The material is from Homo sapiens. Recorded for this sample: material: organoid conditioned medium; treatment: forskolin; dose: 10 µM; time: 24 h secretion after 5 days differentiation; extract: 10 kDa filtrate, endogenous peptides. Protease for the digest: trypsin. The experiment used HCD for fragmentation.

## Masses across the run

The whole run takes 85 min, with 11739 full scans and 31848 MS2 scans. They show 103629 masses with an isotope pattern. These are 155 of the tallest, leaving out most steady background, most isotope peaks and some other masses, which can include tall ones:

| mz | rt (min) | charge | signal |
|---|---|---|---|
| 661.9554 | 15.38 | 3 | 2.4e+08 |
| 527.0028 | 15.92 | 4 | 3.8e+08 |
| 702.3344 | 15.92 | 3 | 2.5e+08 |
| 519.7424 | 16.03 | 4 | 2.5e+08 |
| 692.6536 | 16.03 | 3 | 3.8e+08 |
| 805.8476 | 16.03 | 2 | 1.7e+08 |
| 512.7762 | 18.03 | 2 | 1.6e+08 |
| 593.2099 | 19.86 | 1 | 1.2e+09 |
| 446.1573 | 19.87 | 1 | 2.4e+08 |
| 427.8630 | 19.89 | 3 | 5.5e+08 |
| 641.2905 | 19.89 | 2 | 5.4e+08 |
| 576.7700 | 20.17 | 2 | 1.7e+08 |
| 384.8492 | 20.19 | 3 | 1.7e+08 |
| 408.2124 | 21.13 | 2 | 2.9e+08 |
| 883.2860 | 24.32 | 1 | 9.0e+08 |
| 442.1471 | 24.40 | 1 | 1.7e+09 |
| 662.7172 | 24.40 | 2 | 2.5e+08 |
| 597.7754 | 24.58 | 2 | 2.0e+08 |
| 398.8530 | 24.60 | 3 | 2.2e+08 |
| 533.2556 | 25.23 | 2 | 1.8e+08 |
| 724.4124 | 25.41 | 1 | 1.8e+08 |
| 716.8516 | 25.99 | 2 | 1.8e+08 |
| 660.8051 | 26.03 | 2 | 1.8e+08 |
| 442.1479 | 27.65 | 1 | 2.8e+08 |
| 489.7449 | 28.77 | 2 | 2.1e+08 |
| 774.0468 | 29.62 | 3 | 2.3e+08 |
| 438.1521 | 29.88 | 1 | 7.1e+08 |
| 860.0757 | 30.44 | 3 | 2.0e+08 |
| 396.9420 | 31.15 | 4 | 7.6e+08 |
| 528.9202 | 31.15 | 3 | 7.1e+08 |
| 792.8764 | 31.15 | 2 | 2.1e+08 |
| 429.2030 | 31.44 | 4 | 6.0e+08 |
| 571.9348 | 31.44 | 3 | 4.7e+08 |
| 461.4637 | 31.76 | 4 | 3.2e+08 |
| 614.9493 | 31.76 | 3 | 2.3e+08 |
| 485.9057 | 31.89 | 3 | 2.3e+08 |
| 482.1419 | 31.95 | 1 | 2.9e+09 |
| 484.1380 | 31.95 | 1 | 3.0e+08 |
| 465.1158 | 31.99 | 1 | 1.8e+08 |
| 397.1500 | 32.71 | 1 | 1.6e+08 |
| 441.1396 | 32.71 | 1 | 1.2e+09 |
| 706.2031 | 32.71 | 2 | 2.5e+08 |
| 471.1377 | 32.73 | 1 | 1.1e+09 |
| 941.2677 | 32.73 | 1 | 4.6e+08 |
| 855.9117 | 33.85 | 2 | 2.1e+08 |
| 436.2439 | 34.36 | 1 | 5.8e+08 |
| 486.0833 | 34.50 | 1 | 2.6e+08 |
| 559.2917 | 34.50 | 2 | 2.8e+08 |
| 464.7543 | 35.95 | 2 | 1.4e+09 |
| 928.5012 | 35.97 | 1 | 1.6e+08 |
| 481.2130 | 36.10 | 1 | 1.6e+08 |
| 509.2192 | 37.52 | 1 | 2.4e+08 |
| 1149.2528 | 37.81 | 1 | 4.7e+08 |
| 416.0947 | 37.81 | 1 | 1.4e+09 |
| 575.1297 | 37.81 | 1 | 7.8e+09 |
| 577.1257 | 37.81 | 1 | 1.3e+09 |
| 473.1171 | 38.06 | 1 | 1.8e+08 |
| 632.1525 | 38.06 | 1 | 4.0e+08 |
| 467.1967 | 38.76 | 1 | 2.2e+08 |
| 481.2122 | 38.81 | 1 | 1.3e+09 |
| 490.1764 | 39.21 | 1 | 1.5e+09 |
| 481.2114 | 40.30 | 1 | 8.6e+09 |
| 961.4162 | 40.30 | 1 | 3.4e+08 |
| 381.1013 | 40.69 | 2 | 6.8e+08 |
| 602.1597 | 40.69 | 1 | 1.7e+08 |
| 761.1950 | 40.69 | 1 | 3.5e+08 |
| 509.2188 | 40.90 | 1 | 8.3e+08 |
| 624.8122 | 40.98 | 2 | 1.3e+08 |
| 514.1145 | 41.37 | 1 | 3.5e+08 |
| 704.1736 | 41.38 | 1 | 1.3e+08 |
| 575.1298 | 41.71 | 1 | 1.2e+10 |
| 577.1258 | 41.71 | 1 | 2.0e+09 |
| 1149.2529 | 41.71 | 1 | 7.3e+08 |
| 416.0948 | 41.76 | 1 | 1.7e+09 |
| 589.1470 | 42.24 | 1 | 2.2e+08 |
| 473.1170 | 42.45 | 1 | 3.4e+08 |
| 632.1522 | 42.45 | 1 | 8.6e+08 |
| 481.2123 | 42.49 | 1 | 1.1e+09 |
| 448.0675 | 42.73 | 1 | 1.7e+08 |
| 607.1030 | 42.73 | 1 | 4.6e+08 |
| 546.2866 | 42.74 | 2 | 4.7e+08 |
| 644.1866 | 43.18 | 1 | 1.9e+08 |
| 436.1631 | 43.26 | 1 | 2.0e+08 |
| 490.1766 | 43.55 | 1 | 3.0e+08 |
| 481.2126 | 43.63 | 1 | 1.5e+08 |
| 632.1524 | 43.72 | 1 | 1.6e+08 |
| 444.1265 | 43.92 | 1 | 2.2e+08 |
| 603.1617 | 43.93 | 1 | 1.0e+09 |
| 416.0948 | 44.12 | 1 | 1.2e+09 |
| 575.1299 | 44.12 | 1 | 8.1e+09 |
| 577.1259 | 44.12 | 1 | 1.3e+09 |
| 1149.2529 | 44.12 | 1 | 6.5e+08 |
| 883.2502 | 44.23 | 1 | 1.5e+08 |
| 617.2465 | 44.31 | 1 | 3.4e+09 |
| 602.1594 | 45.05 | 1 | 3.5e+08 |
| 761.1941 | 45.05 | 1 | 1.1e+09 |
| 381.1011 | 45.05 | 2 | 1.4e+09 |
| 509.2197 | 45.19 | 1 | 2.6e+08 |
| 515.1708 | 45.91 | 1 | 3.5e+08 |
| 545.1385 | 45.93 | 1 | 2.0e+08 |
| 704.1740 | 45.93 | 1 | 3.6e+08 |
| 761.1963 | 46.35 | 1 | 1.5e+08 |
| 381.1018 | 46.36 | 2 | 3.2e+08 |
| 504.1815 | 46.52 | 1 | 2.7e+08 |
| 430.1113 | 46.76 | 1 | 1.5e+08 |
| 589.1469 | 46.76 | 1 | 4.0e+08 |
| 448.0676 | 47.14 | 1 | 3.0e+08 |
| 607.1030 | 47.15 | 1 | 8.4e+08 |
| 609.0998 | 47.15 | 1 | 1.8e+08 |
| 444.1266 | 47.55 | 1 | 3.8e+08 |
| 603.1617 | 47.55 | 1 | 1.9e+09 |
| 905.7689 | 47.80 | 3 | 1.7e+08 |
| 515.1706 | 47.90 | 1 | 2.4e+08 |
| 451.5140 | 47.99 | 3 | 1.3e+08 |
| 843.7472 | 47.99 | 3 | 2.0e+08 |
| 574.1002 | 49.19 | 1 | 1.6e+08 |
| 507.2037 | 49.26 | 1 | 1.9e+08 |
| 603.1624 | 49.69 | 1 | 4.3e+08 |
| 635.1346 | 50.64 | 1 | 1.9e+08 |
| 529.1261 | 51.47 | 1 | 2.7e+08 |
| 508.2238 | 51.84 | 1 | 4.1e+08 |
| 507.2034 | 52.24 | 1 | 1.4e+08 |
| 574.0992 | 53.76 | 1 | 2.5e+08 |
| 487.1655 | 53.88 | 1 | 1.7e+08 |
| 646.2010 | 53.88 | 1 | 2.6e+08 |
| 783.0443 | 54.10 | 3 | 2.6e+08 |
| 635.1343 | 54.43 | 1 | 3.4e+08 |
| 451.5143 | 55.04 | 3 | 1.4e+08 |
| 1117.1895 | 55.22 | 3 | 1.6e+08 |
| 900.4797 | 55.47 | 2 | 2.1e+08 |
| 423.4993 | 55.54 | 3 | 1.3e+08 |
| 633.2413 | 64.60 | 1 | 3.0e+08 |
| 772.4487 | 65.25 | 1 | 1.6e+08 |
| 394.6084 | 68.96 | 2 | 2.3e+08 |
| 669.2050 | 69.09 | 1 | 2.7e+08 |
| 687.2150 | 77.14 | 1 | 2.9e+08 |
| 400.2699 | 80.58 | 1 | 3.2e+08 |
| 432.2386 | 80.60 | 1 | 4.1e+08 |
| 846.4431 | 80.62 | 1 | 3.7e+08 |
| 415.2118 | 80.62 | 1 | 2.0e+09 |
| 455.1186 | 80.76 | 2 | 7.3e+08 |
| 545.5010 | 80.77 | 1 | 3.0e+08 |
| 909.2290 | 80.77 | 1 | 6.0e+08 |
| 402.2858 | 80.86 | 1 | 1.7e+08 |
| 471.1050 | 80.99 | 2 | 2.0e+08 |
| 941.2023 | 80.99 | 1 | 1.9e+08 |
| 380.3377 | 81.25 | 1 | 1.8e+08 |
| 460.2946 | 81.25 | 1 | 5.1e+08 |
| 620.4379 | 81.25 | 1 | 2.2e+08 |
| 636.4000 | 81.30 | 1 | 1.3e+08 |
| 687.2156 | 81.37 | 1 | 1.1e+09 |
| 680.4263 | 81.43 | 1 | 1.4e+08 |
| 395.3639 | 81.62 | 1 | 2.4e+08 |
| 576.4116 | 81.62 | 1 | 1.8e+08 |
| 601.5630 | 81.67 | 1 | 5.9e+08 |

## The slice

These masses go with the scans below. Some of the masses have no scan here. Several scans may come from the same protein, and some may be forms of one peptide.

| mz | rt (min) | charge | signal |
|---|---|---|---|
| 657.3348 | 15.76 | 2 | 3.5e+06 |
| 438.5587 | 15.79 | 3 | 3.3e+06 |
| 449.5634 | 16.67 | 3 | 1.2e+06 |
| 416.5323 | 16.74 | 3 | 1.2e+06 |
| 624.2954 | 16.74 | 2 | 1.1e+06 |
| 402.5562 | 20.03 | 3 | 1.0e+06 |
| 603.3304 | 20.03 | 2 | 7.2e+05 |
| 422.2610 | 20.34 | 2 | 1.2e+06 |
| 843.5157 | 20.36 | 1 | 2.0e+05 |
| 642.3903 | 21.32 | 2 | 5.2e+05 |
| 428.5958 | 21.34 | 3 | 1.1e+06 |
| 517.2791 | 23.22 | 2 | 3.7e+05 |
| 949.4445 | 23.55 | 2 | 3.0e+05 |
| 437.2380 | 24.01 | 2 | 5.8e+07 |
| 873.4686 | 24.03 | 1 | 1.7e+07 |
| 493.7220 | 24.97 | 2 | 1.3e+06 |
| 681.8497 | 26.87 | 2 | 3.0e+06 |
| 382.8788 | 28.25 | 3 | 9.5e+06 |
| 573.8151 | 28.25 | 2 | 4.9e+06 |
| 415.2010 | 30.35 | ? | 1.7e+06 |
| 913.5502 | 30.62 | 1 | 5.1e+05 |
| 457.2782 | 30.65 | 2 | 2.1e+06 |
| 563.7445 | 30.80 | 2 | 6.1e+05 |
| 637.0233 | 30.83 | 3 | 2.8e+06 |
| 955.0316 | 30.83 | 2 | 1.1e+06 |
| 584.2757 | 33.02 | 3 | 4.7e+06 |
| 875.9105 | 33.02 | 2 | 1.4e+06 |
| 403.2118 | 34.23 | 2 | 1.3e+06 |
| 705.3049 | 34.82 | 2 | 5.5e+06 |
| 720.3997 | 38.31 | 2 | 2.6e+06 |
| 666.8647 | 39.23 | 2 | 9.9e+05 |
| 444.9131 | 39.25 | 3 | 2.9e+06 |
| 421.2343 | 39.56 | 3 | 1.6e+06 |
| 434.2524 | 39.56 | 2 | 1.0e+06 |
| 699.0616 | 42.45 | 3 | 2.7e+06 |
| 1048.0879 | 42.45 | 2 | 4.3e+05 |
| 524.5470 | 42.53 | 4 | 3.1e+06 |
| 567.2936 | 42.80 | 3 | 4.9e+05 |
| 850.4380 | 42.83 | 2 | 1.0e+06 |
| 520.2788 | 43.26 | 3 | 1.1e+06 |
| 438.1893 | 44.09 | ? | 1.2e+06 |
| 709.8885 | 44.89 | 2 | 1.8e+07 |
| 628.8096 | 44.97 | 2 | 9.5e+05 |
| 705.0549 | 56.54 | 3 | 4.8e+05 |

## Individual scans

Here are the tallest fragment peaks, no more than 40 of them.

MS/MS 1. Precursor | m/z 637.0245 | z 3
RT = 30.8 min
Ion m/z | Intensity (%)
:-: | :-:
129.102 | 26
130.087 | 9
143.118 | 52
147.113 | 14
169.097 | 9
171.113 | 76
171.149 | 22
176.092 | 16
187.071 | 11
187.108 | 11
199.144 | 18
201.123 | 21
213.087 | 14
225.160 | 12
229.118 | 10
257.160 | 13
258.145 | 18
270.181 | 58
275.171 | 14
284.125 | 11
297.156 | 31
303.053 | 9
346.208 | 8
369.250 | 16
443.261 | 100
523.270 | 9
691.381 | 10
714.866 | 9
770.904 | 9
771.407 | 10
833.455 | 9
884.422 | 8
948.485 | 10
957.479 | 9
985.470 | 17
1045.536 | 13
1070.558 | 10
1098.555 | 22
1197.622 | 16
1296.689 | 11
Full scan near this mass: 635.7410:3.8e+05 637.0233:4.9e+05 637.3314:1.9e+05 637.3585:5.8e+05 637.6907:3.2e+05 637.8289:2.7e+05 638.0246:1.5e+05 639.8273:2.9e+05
Assignments:
y1: 147.113
y2: 275.171
y3: 346.208
y4: 443.261
y16²⁺: 770.904
b2: 171.113
b3: 270.181
b4: 369.250
b14: 1296.689
y1-H2O: 129.102
y1-NH3: 130.087
y2-H2O: 257.160
y2-NH3: 258.145
a2: 143.118
int. PA: 169.097
int. VV-CO: 171.149
int. DA: 187.071
int. VV: 199.144
int. PAQ: 297.156
y16²⁺ M+1: 771.407
Peptide call: AVVVLTGGRGAEDAAVPAQK
Reliability: fairly confident, 90%

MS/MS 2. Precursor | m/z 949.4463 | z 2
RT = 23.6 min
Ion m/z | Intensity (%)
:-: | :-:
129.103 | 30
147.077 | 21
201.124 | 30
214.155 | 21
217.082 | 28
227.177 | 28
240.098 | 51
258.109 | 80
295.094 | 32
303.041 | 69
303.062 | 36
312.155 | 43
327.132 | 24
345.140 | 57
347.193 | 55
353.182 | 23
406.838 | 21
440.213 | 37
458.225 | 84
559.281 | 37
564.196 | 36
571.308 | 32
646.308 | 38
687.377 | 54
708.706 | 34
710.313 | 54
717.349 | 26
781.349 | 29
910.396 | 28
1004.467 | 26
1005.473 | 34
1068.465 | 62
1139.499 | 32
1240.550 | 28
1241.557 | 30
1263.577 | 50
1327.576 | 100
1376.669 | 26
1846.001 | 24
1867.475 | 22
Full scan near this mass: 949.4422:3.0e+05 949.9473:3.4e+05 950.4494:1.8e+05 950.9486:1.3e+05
Assignments:
y7: 710.313
y8: 781.349
y9: 910.396
y11: 1068.465
y12: 1139.499
y13: 1240.550
y14: 1327.576
b2: 201.124
b4: 458.225
b5: 571.308
y1-H2O: 129.103
y6-CH4SO: 559.281
y8-CH4SO: 717.349
y11-CH4SO: 1004.467
y14-CH4SO: 1263.577
y15-CH4SO: 1376.669
b3-H2O: 312.155
b4-H2O: 440.213
int. SEQ-H2O: 327.132
int. SEQ: 345.140
y13 M+1: 1241.557
Peptide call: LSEQISTAGTEASGTGNM(ox)K
Reliability: confident, 99%

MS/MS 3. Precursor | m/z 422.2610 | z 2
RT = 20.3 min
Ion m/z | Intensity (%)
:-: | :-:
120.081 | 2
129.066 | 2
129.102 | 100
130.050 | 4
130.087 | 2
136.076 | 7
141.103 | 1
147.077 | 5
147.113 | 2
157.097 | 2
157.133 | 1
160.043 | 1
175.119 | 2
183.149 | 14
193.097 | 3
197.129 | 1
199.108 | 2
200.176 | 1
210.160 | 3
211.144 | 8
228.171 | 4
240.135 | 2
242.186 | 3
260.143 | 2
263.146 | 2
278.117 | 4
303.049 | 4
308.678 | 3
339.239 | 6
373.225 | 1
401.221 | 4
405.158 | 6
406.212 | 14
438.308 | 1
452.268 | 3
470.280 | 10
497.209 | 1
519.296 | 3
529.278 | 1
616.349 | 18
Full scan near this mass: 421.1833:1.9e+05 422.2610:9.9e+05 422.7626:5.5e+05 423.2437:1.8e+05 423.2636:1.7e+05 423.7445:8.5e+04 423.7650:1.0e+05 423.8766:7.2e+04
Assignments:
y1: 147.113
y4: 519.296
y5: 616.349
y5²⁺: 308.678
b2: 228.171
y1-H2O: 129.102
y1-NH3: 130.087
b2-H2O: 210.160
b2-NH3: 211.144
a2: 200.176
Peptide call: KVPM(ox)KPK
Reliability: fairly confident, 90%

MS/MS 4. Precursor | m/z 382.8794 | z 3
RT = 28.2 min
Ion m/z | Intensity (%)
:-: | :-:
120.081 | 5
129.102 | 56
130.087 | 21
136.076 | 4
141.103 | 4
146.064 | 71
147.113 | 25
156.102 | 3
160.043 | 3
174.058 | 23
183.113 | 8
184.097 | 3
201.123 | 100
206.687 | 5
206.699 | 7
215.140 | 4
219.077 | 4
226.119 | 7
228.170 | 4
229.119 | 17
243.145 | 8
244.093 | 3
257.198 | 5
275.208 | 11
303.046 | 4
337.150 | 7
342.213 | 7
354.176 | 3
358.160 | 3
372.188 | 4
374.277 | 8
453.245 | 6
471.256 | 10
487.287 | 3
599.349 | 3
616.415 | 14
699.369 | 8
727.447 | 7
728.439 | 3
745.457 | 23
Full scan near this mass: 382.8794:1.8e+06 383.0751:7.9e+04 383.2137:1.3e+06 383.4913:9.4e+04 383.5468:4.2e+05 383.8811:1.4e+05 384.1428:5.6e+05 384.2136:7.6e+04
Assignments:
y1: 147.113
y2: 275.208
y3: 374.277
y5: 616.415
y6: 745.457
y8²⁺: 487.287
b1: 174.058
y1-H2O: 129.102
y1-NH3: 130.087
y2-H2O: 257.198
y6-H2O: 727.447
a1: 146.064
int. DL-CO: 201.123
int. KV: 228.170
int. DL: 229.119
int. NK: 243.145
int. EN: 244.093
int. NKV: 342.213
int. ENK-H2O: 354.176
int. DLE: 358.160
int. ENK: 372.188
int. ENKV: 471.256
Peptide call: (ac)-MDLENKVKK
Reliability: confident, 99%

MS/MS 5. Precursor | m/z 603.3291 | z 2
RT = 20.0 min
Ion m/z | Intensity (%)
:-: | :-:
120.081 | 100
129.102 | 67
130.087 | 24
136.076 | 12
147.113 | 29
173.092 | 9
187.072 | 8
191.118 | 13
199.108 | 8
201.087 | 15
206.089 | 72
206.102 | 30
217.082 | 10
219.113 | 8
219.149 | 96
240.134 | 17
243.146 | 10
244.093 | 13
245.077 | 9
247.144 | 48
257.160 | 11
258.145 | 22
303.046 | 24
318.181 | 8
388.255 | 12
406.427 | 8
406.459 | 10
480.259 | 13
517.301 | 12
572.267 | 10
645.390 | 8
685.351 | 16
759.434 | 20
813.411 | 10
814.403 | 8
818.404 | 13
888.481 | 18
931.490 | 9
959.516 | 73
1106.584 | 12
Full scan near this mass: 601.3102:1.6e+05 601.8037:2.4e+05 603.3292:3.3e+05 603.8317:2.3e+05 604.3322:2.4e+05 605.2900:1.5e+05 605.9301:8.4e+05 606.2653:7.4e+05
Assignments:
y1: 147.113
y3: 388.255
y4: 517.301
y5: 645.390
y6: 759.434
y7: 888.481
y8: 959.516
y8²⁺: 480.259
y9: 1106.584
b2: 247.144
b3: 318.181
b7: 818.404
b8: 931.490
y1-H2O: 129.102
y1-NH3: 130.087
y2-H2O: 257.160
y2-NH3: 258.145
a2: 219.149
int. AE-CO: 173.092
int. FA-CO: 191.118
int. AE: 201.087
int. FA: 219.113
int. NK: 243.146
int. EN: 244.093
Imm-F: 120.081
Peptide call: VFAENKEIQK
Reliability: confident, 99%

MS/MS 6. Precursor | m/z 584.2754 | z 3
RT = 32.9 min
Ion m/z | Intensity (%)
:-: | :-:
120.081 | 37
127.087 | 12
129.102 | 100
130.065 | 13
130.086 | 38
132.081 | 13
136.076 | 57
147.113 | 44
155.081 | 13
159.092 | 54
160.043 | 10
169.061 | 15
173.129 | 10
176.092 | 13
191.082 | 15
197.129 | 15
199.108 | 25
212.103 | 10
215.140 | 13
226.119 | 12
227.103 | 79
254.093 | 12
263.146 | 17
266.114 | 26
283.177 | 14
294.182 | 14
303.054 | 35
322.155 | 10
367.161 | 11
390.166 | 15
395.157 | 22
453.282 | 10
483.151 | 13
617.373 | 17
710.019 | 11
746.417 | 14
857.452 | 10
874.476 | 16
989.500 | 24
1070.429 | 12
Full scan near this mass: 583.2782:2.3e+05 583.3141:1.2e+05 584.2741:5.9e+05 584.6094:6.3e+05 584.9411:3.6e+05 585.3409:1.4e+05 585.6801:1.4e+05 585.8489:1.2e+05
Assignments:
y1: 147.113
y5: 617.373
y6: 746.417
y7: 874.476
y8: 989.500
y1-H2O: 129.102
y1-NH3: 130.086
y7-NH3: 857.452
b2-H2O: 169.061
b3-H2O: 266.114
b4-H2O: 395.157
int. PEY: 390.166
Imm-Y: 136.076
Imm-W: 159.092
Peptide call: EGPEYWDQETRNVK
Reliability: fairly confident, 90%

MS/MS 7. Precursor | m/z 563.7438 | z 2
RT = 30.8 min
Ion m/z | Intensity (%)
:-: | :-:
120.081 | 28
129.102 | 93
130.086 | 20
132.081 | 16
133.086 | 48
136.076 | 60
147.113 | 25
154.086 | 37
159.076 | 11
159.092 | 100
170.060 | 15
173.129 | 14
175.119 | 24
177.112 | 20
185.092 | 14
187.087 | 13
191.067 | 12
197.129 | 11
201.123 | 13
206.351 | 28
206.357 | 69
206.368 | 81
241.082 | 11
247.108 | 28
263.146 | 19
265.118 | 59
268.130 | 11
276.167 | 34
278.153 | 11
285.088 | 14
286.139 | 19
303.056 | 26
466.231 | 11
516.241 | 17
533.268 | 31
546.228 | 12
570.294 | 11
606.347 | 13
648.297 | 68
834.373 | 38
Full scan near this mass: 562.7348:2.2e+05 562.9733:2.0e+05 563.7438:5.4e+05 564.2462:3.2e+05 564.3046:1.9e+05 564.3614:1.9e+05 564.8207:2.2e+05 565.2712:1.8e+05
Assignments:
y1: 175.119
y2: 276.167
y4: 533.268
y5: 648.297
y6: 834.373
y4-NH3: 516.241
a2: 265.118
Imm-Y: 136.076
Imm-W: 159.092
Peptide call: EYWDQETR
Reliability: confident, 99%

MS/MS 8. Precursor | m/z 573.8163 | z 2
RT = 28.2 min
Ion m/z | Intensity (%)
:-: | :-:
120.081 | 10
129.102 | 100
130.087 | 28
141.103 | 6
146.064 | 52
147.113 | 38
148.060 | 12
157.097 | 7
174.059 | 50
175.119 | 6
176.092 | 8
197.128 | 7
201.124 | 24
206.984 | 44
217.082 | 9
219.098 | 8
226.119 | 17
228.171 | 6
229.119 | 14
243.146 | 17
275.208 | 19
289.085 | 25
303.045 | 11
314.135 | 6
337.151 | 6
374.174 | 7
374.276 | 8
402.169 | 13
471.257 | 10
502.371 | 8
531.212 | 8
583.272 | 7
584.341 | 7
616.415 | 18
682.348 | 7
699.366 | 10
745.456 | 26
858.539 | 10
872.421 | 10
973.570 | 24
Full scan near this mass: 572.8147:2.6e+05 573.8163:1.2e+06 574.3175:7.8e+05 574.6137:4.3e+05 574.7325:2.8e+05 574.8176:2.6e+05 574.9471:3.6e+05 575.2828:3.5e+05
The same neutral mass as scan 4, at another charge and at about the same time. The peaks in common include scan 4's b1, y1, y2, y3, y5 and y6.
Assignments:
y1: 147.113
y2: 275.208
y3: 374.276
y4: 502.371
y5: 616.415
y6: 745.456
y7: 858.539
y8: 973.570
b1: 174.059
b2: 289.085
b3: 402.169
b4: 531.212
b7: 872.421
y1-H2O: 129.102
y1-NH3: 130.087
a1: 146.064
a3: 374.174
int. DL-CO: 201.124
int. KV: 228.171
int. DL: 229.119
int. NK: 243.146
int. ENKV: 471.257
Peptide call: (ac)-MDLENKVKK
Reliability: confident, 99%

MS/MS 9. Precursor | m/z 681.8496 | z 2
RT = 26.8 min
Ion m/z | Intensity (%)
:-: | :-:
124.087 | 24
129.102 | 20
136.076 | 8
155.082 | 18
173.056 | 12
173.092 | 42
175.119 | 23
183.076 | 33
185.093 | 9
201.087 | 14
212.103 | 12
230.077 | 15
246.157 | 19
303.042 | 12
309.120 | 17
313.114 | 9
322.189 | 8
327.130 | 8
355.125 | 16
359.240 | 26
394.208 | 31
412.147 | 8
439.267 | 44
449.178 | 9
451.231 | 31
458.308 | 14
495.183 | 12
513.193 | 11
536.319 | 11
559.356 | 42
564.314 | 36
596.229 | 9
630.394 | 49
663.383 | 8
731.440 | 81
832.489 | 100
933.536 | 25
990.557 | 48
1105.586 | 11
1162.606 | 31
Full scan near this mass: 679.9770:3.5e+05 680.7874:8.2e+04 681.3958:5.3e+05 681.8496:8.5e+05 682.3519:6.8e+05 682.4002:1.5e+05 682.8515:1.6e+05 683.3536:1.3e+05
Assignments:
y1: 175.119
y2: 246.157
y3: 359.240
y4: 458.308
y5: 559.356
y6: 630.394
y7: 731.440
y8: 832.489
y9: 933.536
y10: 990.557
y11: 1105.586
y12: 1162.606
b2: 201.087
b2-H2O: 183.076
b4-H2O: 355.125
b5-H2O: 412.147
b6-H2O: 513.193
a2: 173.092
int. GD: 173.056
int. GDG: 230.077
Peptide call: EAGDGTTTATVLAR
Reliability: confident, 99%

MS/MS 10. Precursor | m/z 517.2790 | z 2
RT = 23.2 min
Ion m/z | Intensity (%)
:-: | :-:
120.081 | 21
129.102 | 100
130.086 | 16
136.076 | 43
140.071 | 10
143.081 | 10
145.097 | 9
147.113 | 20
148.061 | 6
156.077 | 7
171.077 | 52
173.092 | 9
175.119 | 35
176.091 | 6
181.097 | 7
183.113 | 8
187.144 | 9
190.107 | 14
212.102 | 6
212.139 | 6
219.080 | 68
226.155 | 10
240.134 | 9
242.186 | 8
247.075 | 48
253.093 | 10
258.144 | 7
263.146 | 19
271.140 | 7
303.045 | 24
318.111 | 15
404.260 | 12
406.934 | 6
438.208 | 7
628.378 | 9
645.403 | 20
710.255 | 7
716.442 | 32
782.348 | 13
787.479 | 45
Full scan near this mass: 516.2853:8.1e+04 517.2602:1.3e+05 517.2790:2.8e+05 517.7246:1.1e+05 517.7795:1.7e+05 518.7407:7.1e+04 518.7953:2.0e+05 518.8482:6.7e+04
Assignments:
y1: 175.119
y3: 404.260
y5: 645.403
y6: 716.442
y7: 787.479
b2: 247.075
b3: 318.111
y5-NH3: 628.378
a2: 219.080
int. AAQ: 271.140
Peptide call: DMAAQITKR
Reliability: confident, 99%

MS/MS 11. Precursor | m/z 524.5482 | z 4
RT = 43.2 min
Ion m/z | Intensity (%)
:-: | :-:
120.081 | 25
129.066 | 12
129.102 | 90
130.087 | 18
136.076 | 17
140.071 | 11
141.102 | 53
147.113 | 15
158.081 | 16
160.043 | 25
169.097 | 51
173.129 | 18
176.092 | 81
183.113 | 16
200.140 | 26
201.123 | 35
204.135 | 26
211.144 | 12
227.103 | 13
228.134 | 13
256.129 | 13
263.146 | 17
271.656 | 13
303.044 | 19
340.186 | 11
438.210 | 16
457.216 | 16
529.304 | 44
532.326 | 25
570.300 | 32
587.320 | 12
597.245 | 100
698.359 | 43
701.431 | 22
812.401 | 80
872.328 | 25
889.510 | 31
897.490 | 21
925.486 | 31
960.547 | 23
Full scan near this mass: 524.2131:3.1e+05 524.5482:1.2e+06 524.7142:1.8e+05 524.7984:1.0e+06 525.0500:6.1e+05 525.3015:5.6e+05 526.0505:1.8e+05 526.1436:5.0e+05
Assignments:
y1: 147.113
y2: 204.135
y8: 701.431
y10: 889.510
y11: 960.547
y12²⁺: 529.304
b5: 457.216
b6: 570.300
b7: 698.359
b8: 812.401
b9: 925.486
y1-H2O: 129.102
y1-NH3: 130.087
a9: 897.490
int. AVG: 228.134
int. PAS: 256.129
Peptide call: DGRGALQNIIPASTGAAKAVGK
Reliability: confident, 99%

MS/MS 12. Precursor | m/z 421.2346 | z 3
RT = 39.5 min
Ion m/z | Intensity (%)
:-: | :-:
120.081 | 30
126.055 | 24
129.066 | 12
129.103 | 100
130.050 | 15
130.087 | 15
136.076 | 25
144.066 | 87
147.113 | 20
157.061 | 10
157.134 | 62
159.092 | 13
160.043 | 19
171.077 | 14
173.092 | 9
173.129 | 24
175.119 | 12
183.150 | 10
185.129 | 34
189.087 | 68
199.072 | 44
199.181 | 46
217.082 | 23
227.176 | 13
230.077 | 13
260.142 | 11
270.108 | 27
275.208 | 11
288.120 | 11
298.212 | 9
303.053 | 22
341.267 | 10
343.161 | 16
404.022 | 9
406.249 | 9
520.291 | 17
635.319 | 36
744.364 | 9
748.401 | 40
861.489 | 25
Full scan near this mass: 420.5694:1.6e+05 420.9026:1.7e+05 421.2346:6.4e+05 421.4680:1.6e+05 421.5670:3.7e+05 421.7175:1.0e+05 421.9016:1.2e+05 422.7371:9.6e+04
Assignments:
y1: 147.113
y2: 275.208
y3: 406.249
y4: 520.291
y5: 635.319
y6: 748.401
y7: 861.489
b2: 217.082
b3: 288.120
y1-H2O: 129.103
y1-NH3: 130.087
b2-H2O: 199.072
b3-H2O: 270.108
a2: 189.087
int. ALL: 298.212
int. LDN: 343.161
Peptide call: DTALLLDNMKK
Reliability: confident, 99%

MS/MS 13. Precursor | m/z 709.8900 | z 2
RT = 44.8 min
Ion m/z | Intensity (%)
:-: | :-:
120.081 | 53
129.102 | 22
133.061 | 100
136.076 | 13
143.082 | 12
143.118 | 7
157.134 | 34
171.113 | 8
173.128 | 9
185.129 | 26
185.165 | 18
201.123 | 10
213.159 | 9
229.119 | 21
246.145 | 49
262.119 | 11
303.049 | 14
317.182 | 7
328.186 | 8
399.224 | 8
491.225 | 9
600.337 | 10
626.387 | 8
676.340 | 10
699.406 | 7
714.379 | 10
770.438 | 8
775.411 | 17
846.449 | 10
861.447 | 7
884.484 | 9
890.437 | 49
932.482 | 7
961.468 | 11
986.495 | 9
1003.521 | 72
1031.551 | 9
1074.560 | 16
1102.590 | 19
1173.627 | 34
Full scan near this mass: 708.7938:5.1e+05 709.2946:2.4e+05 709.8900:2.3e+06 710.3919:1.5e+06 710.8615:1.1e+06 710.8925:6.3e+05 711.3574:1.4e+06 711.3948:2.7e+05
Assignments:
y1: 133.061
y2: 246.145
y3: 317.182
b2: 143.082
b5: 491.225
b7: 676.340
b8: 775.411
b9: 890.437
b10: 1003.521
b11: 1102.590
b12: 1173.627
y2-NH3: 229.119
y4-NH3: 399.224
b10-NH3: 986.495
int. VA-CO: 143.118
int. AI-CO: 157.134
int. VA: 171.113
int. AI: 185.129
int. IV-CO: 185.165
int. IV: 213.159
int. FN: 262.119
int. VDI: 328.186
Imm-F: 120.081
Peptide call: AAFNSGKVDIVAIN
Reliability: confident, 99%

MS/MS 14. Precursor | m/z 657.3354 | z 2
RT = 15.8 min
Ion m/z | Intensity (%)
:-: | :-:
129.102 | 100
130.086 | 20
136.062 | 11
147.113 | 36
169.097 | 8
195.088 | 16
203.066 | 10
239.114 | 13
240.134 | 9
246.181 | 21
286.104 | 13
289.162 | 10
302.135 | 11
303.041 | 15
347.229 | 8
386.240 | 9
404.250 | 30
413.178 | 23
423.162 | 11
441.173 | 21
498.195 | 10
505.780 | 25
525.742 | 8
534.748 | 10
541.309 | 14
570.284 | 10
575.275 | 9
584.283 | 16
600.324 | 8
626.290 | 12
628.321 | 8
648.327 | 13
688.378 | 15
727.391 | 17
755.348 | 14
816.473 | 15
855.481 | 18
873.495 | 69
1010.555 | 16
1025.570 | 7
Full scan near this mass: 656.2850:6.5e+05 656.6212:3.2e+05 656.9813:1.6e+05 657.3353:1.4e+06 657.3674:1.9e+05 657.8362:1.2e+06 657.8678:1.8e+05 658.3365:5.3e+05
Assignments:
y1: 147.113
y2: 246.181
y3: 347.229
y4: 404.250
y5: 541.309
y6: 688.378
y7: 816.473
y8: 873.495
y9: 1010.555
y9²⁺: 505.780
b2: 203.066
b4: 441.173
b5: 498.195
b6: 626.290
b10²⁺: 534.748
b11²⁺: 584.283
y1-H2O: 129.102
y1-NH3: 130.086
y4-H2O: 386.240
y8-H2O: 855.481
b3-H2O: 286.104
b4-H2O: 423.162
b7-H2O: 755.348
b10-H2O²⁺: 525.742
b11-H2O²⁺: 575.275
a4: 413.178
precursor-H2O²⁺: 648.327
int. HG: 195.088
int. TH: 239.114
Peptide call: DSTHGKFHGTVK
Reliability: confident, 99%

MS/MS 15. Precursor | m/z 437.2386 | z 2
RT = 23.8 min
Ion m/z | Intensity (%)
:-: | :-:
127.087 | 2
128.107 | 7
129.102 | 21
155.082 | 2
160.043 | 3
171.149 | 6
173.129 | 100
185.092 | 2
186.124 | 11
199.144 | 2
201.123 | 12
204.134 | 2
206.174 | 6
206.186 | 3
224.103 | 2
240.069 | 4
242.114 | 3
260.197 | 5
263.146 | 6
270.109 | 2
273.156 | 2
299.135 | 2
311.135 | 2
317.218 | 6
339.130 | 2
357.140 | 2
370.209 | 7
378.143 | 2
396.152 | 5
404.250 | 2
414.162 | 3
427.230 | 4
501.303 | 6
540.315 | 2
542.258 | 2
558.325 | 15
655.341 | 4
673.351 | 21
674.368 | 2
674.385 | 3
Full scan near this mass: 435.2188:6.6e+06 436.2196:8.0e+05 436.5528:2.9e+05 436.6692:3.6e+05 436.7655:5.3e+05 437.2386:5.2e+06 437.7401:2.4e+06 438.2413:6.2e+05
Assignments:
y2: 260.197
y3: 317.218
y4: 404.250
y5: 501.303
y6: 558.325
y7: 673.351
b2: 201.123
y6-H2O: 540.315
y7-H2O: 655.341
a2: 173.129
int. GP-CO: 127.087
int. GP: 155.082
int. PS: 185.092
int. GK: 186.124
int. GPS-H2O: 224.103
int. GPS: 242.114
int. DGP: 270.109
int. SGK: 273.156
int. GPSG: 299.135
int. DGPS: 357.140
int. PSGK: 370.209
Peptide call: TVDGPSGKL
Reliability: confident, 99%

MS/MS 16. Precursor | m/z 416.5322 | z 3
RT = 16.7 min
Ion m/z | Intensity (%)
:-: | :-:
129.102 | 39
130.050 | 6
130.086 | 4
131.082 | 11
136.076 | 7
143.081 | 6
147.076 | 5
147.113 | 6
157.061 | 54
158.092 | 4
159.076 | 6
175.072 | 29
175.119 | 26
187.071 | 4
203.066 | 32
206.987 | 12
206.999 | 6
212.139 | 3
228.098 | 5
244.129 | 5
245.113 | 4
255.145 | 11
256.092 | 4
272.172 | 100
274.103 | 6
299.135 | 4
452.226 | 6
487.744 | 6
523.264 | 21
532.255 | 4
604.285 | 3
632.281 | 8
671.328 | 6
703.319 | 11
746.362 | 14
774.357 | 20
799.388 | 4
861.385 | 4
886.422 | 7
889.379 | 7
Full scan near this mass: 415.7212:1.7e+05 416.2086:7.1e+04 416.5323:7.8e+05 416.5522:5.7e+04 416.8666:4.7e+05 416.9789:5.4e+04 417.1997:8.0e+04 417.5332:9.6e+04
Assignments:
y1: 175.119
y2: 272.172
y4: 532.255
y7²⁺: 452.226
y8²⁺: 487.744
y9²⁺: 523.264
b2: 203.066
b3: 274.103
y1-NH3: 158.092
y2-NH3: 255.145
y5-NH3: 671.328
y6-NH3: 799.388
y7-NH3: 886.422
b3-H2O: 256.092
a2: 175.072
int. AS-CO: 131.082
int. AA: 143.081
int. AS: 159.076
int. DA: 187.071
Peptide call: SDAASQRMEPR
Reliability: confident, 99%

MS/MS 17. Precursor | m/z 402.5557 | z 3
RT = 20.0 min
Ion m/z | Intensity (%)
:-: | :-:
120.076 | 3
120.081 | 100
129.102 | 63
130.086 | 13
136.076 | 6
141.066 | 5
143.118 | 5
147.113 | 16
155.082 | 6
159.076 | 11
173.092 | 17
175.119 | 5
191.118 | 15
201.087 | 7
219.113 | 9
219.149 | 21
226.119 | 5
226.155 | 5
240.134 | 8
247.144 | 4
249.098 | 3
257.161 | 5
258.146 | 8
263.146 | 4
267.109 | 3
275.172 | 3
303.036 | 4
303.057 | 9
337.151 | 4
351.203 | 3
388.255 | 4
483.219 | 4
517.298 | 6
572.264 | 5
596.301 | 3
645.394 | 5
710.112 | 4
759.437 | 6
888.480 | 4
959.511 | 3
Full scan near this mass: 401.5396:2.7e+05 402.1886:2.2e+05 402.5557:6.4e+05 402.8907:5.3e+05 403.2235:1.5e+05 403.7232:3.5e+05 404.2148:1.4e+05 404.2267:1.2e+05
The same neutral mass as scan 5, at another charge and at about the same time. The peaks in common include that scan's b2, y1, y3, y4, y5, y6, y7 and y8.
Assignments:
y1: 147.113
y2: 275.172
y3: 388.255
y4: 517.298
y5: 645.394
y6: 759.437
y7: 888.480
y8: 959.511
b2: 247.144
y1-H2O: 129.102
y1-NH3: 130.086
y2-H2O: 257.161
y2-NH3: 258.146
a2: 219.149
int. AE-CO: 173.092
int. FA-CO: 191.118
int. AE: 201.087
int. FA: 219.113
Imm-F: 120.081
Peptide call: VFAENKEIQK
Reliability: confident, 99%

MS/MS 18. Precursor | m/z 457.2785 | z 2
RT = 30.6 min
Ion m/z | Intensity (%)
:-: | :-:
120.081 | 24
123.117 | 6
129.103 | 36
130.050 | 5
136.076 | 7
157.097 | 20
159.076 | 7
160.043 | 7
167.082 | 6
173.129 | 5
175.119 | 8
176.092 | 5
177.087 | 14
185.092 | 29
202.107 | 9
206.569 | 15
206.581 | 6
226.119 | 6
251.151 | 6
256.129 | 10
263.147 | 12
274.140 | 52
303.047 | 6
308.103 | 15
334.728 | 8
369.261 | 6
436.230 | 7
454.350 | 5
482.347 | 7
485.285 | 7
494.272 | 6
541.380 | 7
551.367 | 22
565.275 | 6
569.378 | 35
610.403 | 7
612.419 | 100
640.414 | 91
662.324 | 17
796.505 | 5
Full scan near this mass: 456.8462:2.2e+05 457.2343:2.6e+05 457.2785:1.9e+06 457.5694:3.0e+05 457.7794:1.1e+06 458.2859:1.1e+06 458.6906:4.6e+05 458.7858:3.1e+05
Assignments:
y2: 177.087
y3: 274.140
b3: 369.261
b4: 482.347
b5: 569.378
b6: 640.414
y2-H2O: 159.076
y3-H2O: 256.129
b5-H2O: 551.367
a4: 454.350
a5: 541.380
a6: 612.419
Peptide call: RVIISAPSA
Reliability: confident, 99%

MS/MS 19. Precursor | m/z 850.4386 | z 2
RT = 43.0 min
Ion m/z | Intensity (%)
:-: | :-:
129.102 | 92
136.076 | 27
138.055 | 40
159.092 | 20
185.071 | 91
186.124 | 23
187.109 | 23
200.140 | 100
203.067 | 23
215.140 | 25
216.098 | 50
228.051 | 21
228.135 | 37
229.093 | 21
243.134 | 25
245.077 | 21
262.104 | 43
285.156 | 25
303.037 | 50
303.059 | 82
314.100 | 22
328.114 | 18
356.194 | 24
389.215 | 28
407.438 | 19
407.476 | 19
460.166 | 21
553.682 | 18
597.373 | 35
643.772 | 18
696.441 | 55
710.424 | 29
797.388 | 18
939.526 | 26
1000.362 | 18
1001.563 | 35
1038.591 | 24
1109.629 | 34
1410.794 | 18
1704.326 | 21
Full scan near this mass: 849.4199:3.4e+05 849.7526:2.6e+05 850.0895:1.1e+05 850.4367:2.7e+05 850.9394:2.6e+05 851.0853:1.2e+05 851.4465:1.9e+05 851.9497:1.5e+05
Assignments:
y2: 262.104
b2: 228.135
b3: 285.156
b4: 356.194
b6: 597.373
b7: 696.441
b9: 939.526
b10: 1038.591
b11: 1109.629
y2-NH3: 245.077
y4-NH3: 460.166
a2: 200.140
Peptide call: NIGAKLVQDVANNTNE
Reliability: confident, 99%

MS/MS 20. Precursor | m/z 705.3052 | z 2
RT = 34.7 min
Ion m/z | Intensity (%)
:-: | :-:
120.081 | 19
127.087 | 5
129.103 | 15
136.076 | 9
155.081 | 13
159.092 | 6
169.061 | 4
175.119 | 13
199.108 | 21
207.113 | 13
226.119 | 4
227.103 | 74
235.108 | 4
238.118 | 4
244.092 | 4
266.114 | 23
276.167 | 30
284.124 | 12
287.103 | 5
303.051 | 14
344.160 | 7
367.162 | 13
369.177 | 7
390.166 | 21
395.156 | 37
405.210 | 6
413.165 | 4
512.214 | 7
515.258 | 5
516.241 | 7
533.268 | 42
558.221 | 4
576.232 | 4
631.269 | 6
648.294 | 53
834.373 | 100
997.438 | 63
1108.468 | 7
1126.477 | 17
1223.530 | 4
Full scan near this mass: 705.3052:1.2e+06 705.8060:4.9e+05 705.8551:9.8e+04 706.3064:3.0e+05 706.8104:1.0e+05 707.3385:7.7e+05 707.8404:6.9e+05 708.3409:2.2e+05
Compared with scan 7, this peptide measures about 283.12 Da heavier. Recurring here: scan 7's y1, y2, y4, y5 and y6.
Assignments:
y1: 175.119
y2: 276.167
y3: 405.210
y4: 533.268
y5: 648.294
y6: 834.373
y7: 997.438
y8: 1126.477
y9: 1223.530
b3: 284.124
b4: 413.165
b5: 576.232
y4-H2O: 515.258
y4-NH3: 516.241
y5-NH3: 631.269
y8-H2O: 1108.468
b2-H2O: 169.061
b3-H2O: 266.114
b4-H2O: 395.156
b5-H2O: 558.221
int. GP-CO: 127.087
int. GP: 155.081
int. PE-CO: 199.108
int. PE: 227.103
int. DQ: 244.092
int. PEY: 390.166
Imm-Y: 136.076
Imm-W: 159.092
Peptide call: EGPEYWDQETR
Reliability: confident, 99%

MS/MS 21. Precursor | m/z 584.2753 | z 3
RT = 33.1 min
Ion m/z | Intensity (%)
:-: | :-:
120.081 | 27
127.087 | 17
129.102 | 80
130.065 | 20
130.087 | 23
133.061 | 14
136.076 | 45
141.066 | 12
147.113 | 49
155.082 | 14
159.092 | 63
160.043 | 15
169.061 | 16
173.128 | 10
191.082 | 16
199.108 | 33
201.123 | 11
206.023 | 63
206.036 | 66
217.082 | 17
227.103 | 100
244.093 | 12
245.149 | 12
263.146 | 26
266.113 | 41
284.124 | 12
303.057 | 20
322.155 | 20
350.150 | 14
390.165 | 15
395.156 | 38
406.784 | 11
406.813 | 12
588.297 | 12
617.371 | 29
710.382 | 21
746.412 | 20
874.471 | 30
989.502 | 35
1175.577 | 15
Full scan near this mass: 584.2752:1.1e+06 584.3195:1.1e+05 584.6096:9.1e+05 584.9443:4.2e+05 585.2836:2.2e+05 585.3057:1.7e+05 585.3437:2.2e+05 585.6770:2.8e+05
The same precursor as scan 6 and at about the same time. Recurring here: scan 6's y1, y5, y6, y7 and y8.
Assignments:
y1: 147.113
y5: 617.371
y6: 746.412
y7: 874.471
y8: 989.502
y9: 1175.577
y9²⁺: 588.297
b3: 284.124
y1-H2O: 129.102
y1-NH3: 130.087
b2-H2O: 169.061
b3-H2O: 266.113
b4-H2O: 395.156
int. PEY: 390.165
Imm-Y: 136.076
Imm-W: 159.092
Peptide call: EGPEYWDQETRNVK
Reliability: confident, 99%

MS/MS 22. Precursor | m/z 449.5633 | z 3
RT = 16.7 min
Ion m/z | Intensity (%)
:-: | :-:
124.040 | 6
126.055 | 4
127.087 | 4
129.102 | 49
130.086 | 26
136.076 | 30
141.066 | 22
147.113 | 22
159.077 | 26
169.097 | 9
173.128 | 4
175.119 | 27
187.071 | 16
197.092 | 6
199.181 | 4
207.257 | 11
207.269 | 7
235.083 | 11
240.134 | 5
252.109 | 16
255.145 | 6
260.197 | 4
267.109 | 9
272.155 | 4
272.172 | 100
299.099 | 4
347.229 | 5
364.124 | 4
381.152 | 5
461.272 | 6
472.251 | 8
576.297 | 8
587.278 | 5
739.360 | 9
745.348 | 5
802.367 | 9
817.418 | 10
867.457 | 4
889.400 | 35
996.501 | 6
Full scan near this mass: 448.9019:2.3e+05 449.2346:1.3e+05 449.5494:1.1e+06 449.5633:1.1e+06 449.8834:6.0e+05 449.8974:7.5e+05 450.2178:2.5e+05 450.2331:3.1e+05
Assignments:
y1: 147.113
y2: 260.197
y3: 347.229
y4: 461.272
y5: 576.297
y6: 739.360
y7: 867.457
y8: 996.501
y1-H2O: 129.102
y1-NH3: 130.086
b2-NH3: 197.092
int. NHE: 381.152
Imm-Y: 136.076
Peptide call: VNHEKYDNSLK
Reliability: confident, 99%

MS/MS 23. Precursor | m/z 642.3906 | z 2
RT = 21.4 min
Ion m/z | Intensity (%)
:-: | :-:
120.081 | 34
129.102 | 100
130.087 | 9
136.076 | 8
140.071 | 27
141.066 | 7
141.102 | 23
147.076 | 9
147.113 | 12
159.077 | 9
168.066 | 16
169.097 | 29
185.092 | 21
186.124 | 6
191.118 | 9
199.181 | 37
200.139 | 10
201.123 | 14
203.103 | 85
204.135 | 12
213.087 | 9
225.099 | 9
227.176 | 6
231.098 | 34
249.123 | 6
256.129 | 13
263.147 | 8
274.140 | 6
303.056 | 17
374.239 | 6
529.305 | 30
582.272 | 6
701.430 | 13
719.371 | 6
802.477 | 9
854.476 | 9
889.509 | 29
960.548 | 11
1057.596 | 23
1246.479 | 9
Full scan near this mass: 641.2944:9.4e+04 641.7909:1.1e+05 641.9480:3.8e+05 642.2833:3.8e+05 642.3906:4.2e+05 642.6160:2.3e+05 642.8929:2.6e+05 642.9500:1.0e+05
Compared with scan 11, the neutral mass is about 811.40 Da lighter. Shared peaks include scan 11's y1, y2, y8, y10, y11 and y12²⁺.
Assignments:
y1: 147.113
y2: 204.135
y4: 374.239
y8: 701.430
y9: 802.477
y10: 889.509
y11: 960.548
y12: 1057.596
y12²⁺: 529.305
b2: 227.176
y1-H2O: 129.102
y1-NH3: 130.087
y2-H2O: 186.124
a2: 199.181
int. PAS: 256.129
Peptide call: IIPASTGAAKAVGK
Reliability: confident, 99%

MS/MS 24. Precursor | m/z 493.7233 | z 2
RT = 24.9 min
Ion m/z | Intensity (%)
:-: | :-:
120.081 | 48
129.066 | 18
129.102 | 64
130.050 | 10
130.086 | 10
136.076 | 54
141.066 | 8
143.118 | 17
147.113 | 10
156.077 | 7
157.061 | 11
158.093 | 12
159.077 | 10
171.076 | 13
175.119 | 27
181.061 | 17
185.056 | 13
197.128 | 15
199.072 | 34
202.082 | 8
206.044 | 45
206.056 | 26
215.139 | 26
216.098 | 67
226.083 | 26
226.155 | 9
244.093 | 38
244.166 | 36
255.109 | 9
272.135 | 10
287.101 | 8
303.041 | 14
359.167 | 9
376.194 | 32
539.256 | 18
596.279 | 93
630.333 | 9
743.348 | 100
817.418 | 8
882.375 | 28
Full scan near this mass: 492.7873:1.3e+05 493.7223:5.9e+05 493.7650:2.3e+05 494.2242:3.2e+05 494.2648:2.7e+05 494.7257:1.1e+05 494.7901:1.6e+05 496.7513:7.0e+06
Assignments:
y1: 175.119
y3: 376.194
y4: 539.256
y5: 596.279
y6: 743.348
b2: 244.093
y1-NH3: 158.093
y2-NH3: 272.135
y3-NH3: 359.167
b2-H2O: 226.083
a2: 216.098
int. SN: 202.082
Imm-F: 120.081
Imm-Y: 136.076
Peptide call: NEFGYSNR
Reliability: confident, 99%

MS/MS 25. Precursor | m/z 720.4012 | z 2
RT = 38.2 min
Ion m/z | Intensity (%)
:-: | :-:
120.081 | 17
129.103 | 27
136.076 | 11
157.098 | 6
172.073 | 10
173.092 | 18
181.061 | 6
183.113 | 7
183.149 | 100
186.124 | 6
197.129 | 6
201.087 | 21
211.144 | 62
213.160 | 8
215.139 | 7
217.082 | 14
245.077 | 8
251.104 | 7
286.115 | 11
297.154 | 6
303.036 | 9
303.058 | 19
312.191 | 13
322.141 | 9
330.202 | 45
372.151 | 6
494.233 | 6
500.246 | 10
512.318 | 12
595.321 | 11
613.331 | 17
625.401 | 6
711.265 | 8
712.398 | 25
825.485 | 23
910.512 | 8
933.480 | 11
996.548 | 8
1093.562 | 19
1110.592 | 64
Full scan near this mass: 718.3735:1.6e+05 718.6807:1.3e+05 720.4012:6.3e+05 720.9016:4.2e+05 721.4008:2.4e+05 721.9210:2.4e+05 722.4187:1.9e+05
Assignments:
y3: 330.202
b2: 201.087
b4: 372.151
b5: 500.246
b6: 613.331
b7: 712.398
b8: 825.485
b10: 996.548
b11: 1110.592
y2-H2O: 215.139
y3-H2O: 312.191
b6-H2O: 595.321
b11-NH3: 1093.562
a2: 173.092
int. NG: 172.073
int. PI-CO: 183.149
int. GK: 186.124
int. PI: 211.144
int. LV: 213.160
int. NGN: 286.115
Peptide call: AENGKLVINGNPIT
Reliability: confident, 99%

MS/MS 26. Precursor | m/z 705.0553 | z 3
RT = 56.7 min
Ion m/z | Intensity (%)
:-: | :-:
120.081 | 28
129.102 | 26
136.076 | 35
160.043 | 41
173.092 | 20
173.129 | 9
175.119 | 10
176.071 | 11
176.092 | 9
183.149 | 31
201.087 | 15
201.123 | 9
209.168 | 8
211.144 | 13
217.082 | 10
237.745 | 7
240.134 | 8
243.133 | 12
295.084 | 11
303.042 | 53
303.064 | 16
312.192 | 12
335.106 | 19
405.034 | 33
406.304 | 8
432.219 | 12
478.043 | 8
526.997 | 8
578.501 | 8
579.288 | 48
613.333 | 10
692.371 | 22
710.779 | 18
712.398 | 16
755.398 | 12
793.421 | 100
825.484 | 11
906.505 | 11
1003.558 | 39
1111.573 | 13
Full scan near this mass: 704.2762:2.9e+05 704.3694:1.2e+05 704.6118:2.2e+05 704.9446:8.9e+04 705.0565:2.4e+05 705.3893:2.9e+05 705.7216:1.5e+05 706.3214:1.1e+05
Against scan 25, the neutral mass is about 673.36 Da heavier. The peaks in common include scan 25's b2, b6, b7 and b8. Shifted by that mass: that scan's y3 to 1003.558 (y8 here).
Assignments:
y1: 175.119
y3: 432.219
y4: 579.288
y5: 692.371
y6: 793.421
y7: 906.505
y8: 1003.558
b2: 201.087
b6: 613.333
b7: 712.398
b8: 825.484
a2: 173.092
int. PI-CO: 183.149
int. PI: 211.144
int. PIT: 312.192
Imm-F: 120.081
Peptide call: AENGKLVINGNPITIFQER
Reliability: confident, 99%

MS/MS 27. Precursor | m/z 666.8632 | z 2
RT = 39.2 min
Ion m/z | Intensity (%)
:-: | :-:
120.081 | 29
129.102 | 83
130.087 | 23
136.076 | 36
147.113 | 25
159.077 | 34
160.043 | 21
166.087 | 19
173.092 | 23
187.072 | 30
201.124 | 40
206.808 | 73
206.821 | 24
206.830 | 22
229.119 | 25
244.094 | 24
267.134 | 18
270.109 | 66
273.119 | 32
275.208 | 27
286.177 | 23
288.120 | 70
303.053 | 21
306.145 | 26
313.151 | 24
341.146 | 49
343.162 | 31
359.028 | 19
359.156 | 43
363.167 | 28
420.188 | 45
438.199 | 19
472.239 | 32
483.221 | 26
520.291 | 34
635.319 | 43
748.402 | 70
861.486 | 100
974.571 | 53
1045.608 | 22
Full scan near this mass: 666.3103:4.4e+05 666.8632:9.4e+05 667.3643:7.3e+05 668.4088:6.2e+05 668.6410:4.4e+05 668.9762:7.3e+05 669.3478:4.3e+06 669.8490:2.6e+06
Relative to scan 12, this peptide measures about 71.03 Da heavier. The peaks in common include scan 12's y1, y2, y4, y5, y6 and y7. Moved by the same mass: scan 12's b2 to 288.120 (b3 here), b3 to 359.156 (b4 here).
Assignments:
y1: 147.113
y2: 275.208
y4: 520.291
y5: 635.319
y6: 748.402
y7: 861.486
y8: 974.571
y9: 1045.608
b2: 187.072
b3: 288.120
b4: 359.156
b5: 472.239
y1-H2O: 129.102
y1-NH3: 130.087
b3-H2O: 270.109
b4-H2O: 341.146
a2: 159.077
int. TA: 173.092
int. LD-CO: 201.124
int. LD: 229.119
int. TAL: 286.177
int. LDN: 343.162
Peptide call: ADTALLLDNMKK
Reliability: confident, 99%

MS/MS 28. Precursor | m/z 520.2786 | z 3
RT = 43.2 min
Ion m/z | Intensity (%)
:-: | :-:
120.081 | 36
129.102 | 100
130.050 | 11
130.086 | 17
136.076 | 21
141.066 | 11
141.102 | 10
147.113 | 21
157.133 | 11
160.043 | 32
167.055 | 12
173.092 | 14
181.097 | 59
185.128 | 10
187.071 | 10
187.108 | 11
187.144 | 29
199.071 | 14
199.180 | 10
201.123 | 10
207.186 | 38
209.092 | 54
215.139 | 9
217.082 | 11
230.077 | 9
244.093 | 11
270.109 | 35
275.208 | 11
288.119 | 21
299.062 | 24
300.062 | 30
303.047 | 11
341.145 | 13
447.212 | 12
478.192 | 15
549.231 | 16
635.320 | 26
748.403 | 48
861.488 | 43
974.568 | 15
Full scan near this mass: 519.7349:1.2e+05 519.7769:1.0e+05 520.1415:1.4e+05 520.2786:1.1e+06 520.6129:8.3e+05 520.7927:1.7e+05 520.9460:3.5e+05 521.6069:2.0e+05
Against scan 27, this peptide measures about 226.10 Da heavier. Recurring here: scan 27's y1, y2, y5, y6, y7 and y8.
Assignments:
y1: 147.113
y2: 275.208
y5: 635.320
y6: 748.403
y7: 861.488
y8: 974.568
y1-H2O: 129.102
y1-NH3: 130.086
b2-H2O: 209.092
int. ADT-H2O: 270.109
int. ADT: 288.119
Peptide call: EPADTALLLDNMKK
Reliability: fairly confident, 90%

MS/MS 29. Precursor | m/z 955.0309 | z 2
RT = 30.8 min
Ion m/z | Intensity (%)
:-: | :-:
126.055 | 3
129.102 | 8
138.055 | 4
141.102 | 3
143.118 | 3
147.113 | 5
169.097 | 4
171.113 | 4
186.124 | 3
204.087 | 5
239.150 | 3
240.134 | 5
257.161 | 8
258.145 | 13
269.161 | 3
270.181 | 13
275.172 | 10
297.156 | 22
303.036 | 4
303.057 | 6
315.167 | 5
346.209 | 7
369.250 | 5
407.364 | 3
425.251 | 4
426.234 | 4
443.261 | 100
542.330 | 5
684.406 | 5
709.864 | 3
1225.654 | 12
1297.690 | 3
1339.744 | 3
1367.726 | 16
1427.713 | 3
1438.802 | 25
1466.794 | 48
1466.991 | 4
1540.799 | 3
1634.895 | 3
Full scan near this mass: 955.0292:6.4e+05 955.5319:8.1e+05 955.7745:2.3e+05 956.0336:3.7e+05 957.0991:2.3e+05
Same neutral mass as scan 1, in a different charge state and at about the same time. The peaks in common include scan 1's b2, b3, b4, y1, y2, y3 and y4.
Assignments:
y1: 147.113
y2: 275.172
y3: 346.209
y4: 443.261
y5: 542.330
y7: 684.406
y15: 1427.713
y16: 1540.799
b2: 171.113
b3: 270.181
b4: 369.250
b13: 1225.654
b15: 1367.726
b16: 1466.794
b18: 1634.895
y1-H2O: 129.102
y2-H2O: 257.161
y2-NH3: 258.145
y4-H2O: 425.251
y4-NH3: 426.234
a2: 143.118
a16: 1438.802
int. PA-CO: 141.102
int. PA: 169.097
int. PAQ: 297.156
Peptide call: AVVVLTGGRGAEDAAVPAQK
Reliability: confident, 99%

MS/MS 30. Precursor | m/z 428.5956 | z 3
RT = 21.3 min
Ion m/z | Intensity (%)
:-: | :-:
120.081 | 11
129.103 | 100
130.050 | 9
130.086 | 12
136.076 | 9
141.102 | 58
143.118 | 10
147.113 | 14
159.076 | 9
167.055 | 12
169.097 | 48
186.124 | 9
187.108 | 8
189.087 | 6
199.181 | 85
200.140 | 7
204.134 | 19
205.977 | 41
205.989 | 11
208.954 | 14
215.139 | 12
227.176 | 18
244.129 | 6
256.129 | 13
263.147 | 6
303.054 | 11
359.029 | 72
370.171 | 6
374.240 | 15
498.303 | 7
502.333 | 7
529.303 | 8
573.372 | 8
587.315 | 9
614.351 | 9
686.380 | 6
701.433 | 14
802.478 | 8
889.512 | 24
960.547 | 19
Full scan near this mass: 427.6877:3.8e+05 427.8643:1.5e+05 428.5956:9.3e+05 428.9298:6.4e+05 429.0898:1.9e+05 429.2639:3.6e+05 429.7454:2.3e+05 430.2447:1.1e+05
The same neutral mass as scan 23, in a different charge state and at about the same time. The peaks in common include scan 23's y1, y2, y4, y8, y9, y10, y11 and y12²⁺.
Assignments:
y1: 147.113
y2: 204.134
y4: 374.240
y5: 502.333
y6: 573.372
y8: 701.433
y9: 802.478
y10: 889.512
y11: 960.547
y12²⁺: 529.303
b2: 227.176
y1-H2O: 129.103
y1-NH3: 130.086
y2-H2O: 186.124
y2-NH3: 187.108
a2: 199.181
int. PAS: 256.129
Peptide call: IIPASTGAAKAVGK
Reliability: confident, 99%

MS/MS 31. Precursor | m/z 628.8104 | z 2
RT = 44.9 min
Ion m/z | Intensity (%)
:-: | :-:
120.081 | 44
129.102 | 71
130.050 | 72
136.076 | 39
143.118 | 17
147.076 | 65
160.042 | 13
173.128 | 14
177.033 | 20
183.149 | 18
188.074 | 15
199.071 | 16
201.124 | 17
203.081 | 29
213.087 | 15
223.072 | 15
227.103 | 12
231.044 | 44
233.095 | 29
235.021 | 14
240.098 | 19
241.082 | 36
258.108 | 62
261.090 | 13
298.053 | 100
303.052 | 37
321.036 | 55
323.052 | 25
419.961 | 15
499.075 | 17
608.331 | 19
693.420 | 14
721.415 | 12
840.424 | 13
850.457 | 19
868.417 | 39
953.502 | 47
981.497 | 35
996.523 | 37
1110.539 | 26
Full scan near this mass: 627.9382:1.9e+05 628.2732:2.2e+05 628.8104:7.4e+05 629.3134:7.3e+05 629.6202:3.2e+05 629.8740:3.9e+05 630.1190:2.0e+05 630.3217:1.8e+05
Assignments:
y1: 147.076
y8: 996.523
b2: 261.090
b7: 868.417
b8: 981.497
b9: 1110.539
y1-NH3: 130.050
y2-H2O: 258.108
a2: 233.095
a8: 953.502
int. PRAPW: 608.331
int. PRAPWI: 721.415
Peptide call: MEPRAPWIEQ
Reliability: leaning, 70%

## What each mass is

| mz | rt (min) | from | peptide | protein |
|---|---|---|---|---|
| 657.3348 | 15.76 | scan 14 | DSTHGKFHGTVK | GAPDH |
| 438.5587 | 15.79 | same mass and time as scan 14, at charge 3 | DSTHGKFHGTVK | GAPDH |
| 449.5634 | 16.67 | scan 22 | VNHEKYDNSLK | GAPDH |
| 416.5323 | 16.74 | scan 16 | SDAASQRMEPR | HLA-A |
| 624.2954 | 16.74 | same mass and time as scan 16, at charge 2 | SDAASQRMEPR | HLA-A |
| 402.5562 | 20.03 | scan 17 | VFAENKEIQK | AGR2 |
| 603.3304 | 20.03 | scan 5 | VFAENKEIQK | AGR2 |
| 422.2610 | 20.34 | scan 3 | KVPM(ox)KPK | TTN |
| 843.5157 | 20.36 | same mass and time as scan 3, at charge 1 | KVPM(ox)KPK | TTN |
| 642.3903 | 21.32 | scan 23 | IIPASTGAAKAVGK | GAPDH |
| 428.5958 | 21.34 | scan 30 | IIPASTGAAKAVGK | GAPDH |
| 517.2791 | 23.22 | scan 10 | DMAAQITKR | HLA-A (or a close relative) |
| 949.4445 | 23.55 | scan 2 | LSEQISTAGTEASGTGNM(ox)K | PYGL (or a close relative) |
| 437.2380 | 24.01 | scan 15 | TVDGPSGKL | GAPDH |
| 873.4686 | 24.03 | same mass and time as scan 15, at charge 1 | TVDGPSGKL | GAPDH |
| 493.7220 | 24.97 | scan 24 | NEFGYSNR | GAPDH |
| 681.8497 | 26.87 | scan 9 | EAGDGTTTATVLAR | HSPD1 |
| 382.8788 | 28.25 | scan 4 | (ac)-MDLENKVKK | TES |
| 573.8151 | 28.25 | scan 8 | (ac)-MDLENKVKK | TES |
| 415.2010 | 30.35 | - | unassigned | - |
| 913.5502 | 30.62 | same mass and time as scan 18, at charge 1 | RVIISAPSA | GAPDH |
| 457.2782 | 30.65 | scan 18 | RVIISAPSA | GAPDH |
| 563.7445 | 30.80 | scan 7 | EYWDQETR | HLA-A |
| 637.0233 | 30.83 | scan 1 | AVVVLTGGRGAEDAAVPAQK | VWA2 |
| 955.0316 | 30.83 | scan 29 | AVVVLTGGRGAEDAAVPAQK | VWA2 |
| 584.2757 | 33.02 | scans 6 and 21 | EGPEYWDQETRNVK | HLA-A |
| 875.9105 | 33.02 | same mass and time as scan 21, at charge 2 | EGPEYWDQETRNVK | HLA-A |
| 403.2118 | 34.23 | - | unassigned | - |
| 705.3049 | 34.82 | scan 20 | EGPEYWDQETR | HLA-A |
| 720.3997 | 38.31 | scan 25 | AENGKLVINGNPIT | GAPDH |
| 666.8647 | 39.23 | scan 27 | ADTALLLDNMKK | AGR2 |
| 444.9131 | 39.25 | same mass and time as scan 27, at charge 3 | ADTALLLDNMKK | AGR2 |
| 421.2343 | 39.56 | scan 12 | DTALLLDNMKK | AGR2 |
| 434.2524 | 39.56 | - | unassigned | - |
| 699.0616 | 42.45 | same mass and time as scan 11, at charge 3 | DGRGALQNIIPASTGAAKAVGK | GAPDH |
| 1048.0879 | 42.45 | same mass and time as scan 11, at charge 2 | DGRGALQNIIPASTGAAKAVGK | GAPDH |
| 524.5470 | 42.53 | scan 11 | DGRGALQNIIPASTGAAKAVGK | GAPDH |
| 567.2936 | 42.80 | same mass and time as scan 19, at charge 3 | NIGAKLVQDVANNTNE | HSPD1 |
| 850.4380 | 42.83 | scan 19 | NIGAKLVQDVANNTNE | HSPD1 |
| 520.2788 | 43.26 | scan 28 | EPADTALLLDNMKK | AGR2 |
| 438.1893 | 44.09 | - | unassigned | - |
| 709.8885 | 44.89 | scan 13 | AAFNSGKVDIVAIN | GAPDH |
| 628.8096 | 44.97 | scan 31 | MEPRAPWIEQ (uncertain) | HLA-A, if the peptide is right |
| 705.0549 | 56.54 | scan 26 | AENGKLVINGNPITIFQER | GAPDH |

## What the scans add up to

- Scans 5, 12, 17, 27 and 28: 4 peptides of Anterior gradient protein 2 homolog (AGR2, O95994). These scans cover residues 90-99 and 153-166 of its 175 residues.
- Scans 6, 7, 10, 16, 20 and 21: 5 peptides of HLA class I histocompatibility antigen, A alpha chain (HLA-A, P04439). These scans cover residues 62-72, 79-92 and 161-169 of its 365 residues. 1 of the peptides could also come from a close relative. Scan 31 may belong here too.
- Scans 9 and 19: 2 peptides of 60 kDa heat shock protein, mitochondrial (HSPD1, P10809). These scans cover residues 92-121 of its 573 residues.
- Scans 11, 13, 14, 15, 18, 22, 23, 24, 25, 26 and 30: 10 peptides of Glyceraldehyde-3-phosphate dehydrogenase (GAPDH, P04406). These scans cover residues 21-34, 50-80, 118-126, 135-145, 187-195, 198-219 and 316-323 of its 335 residues.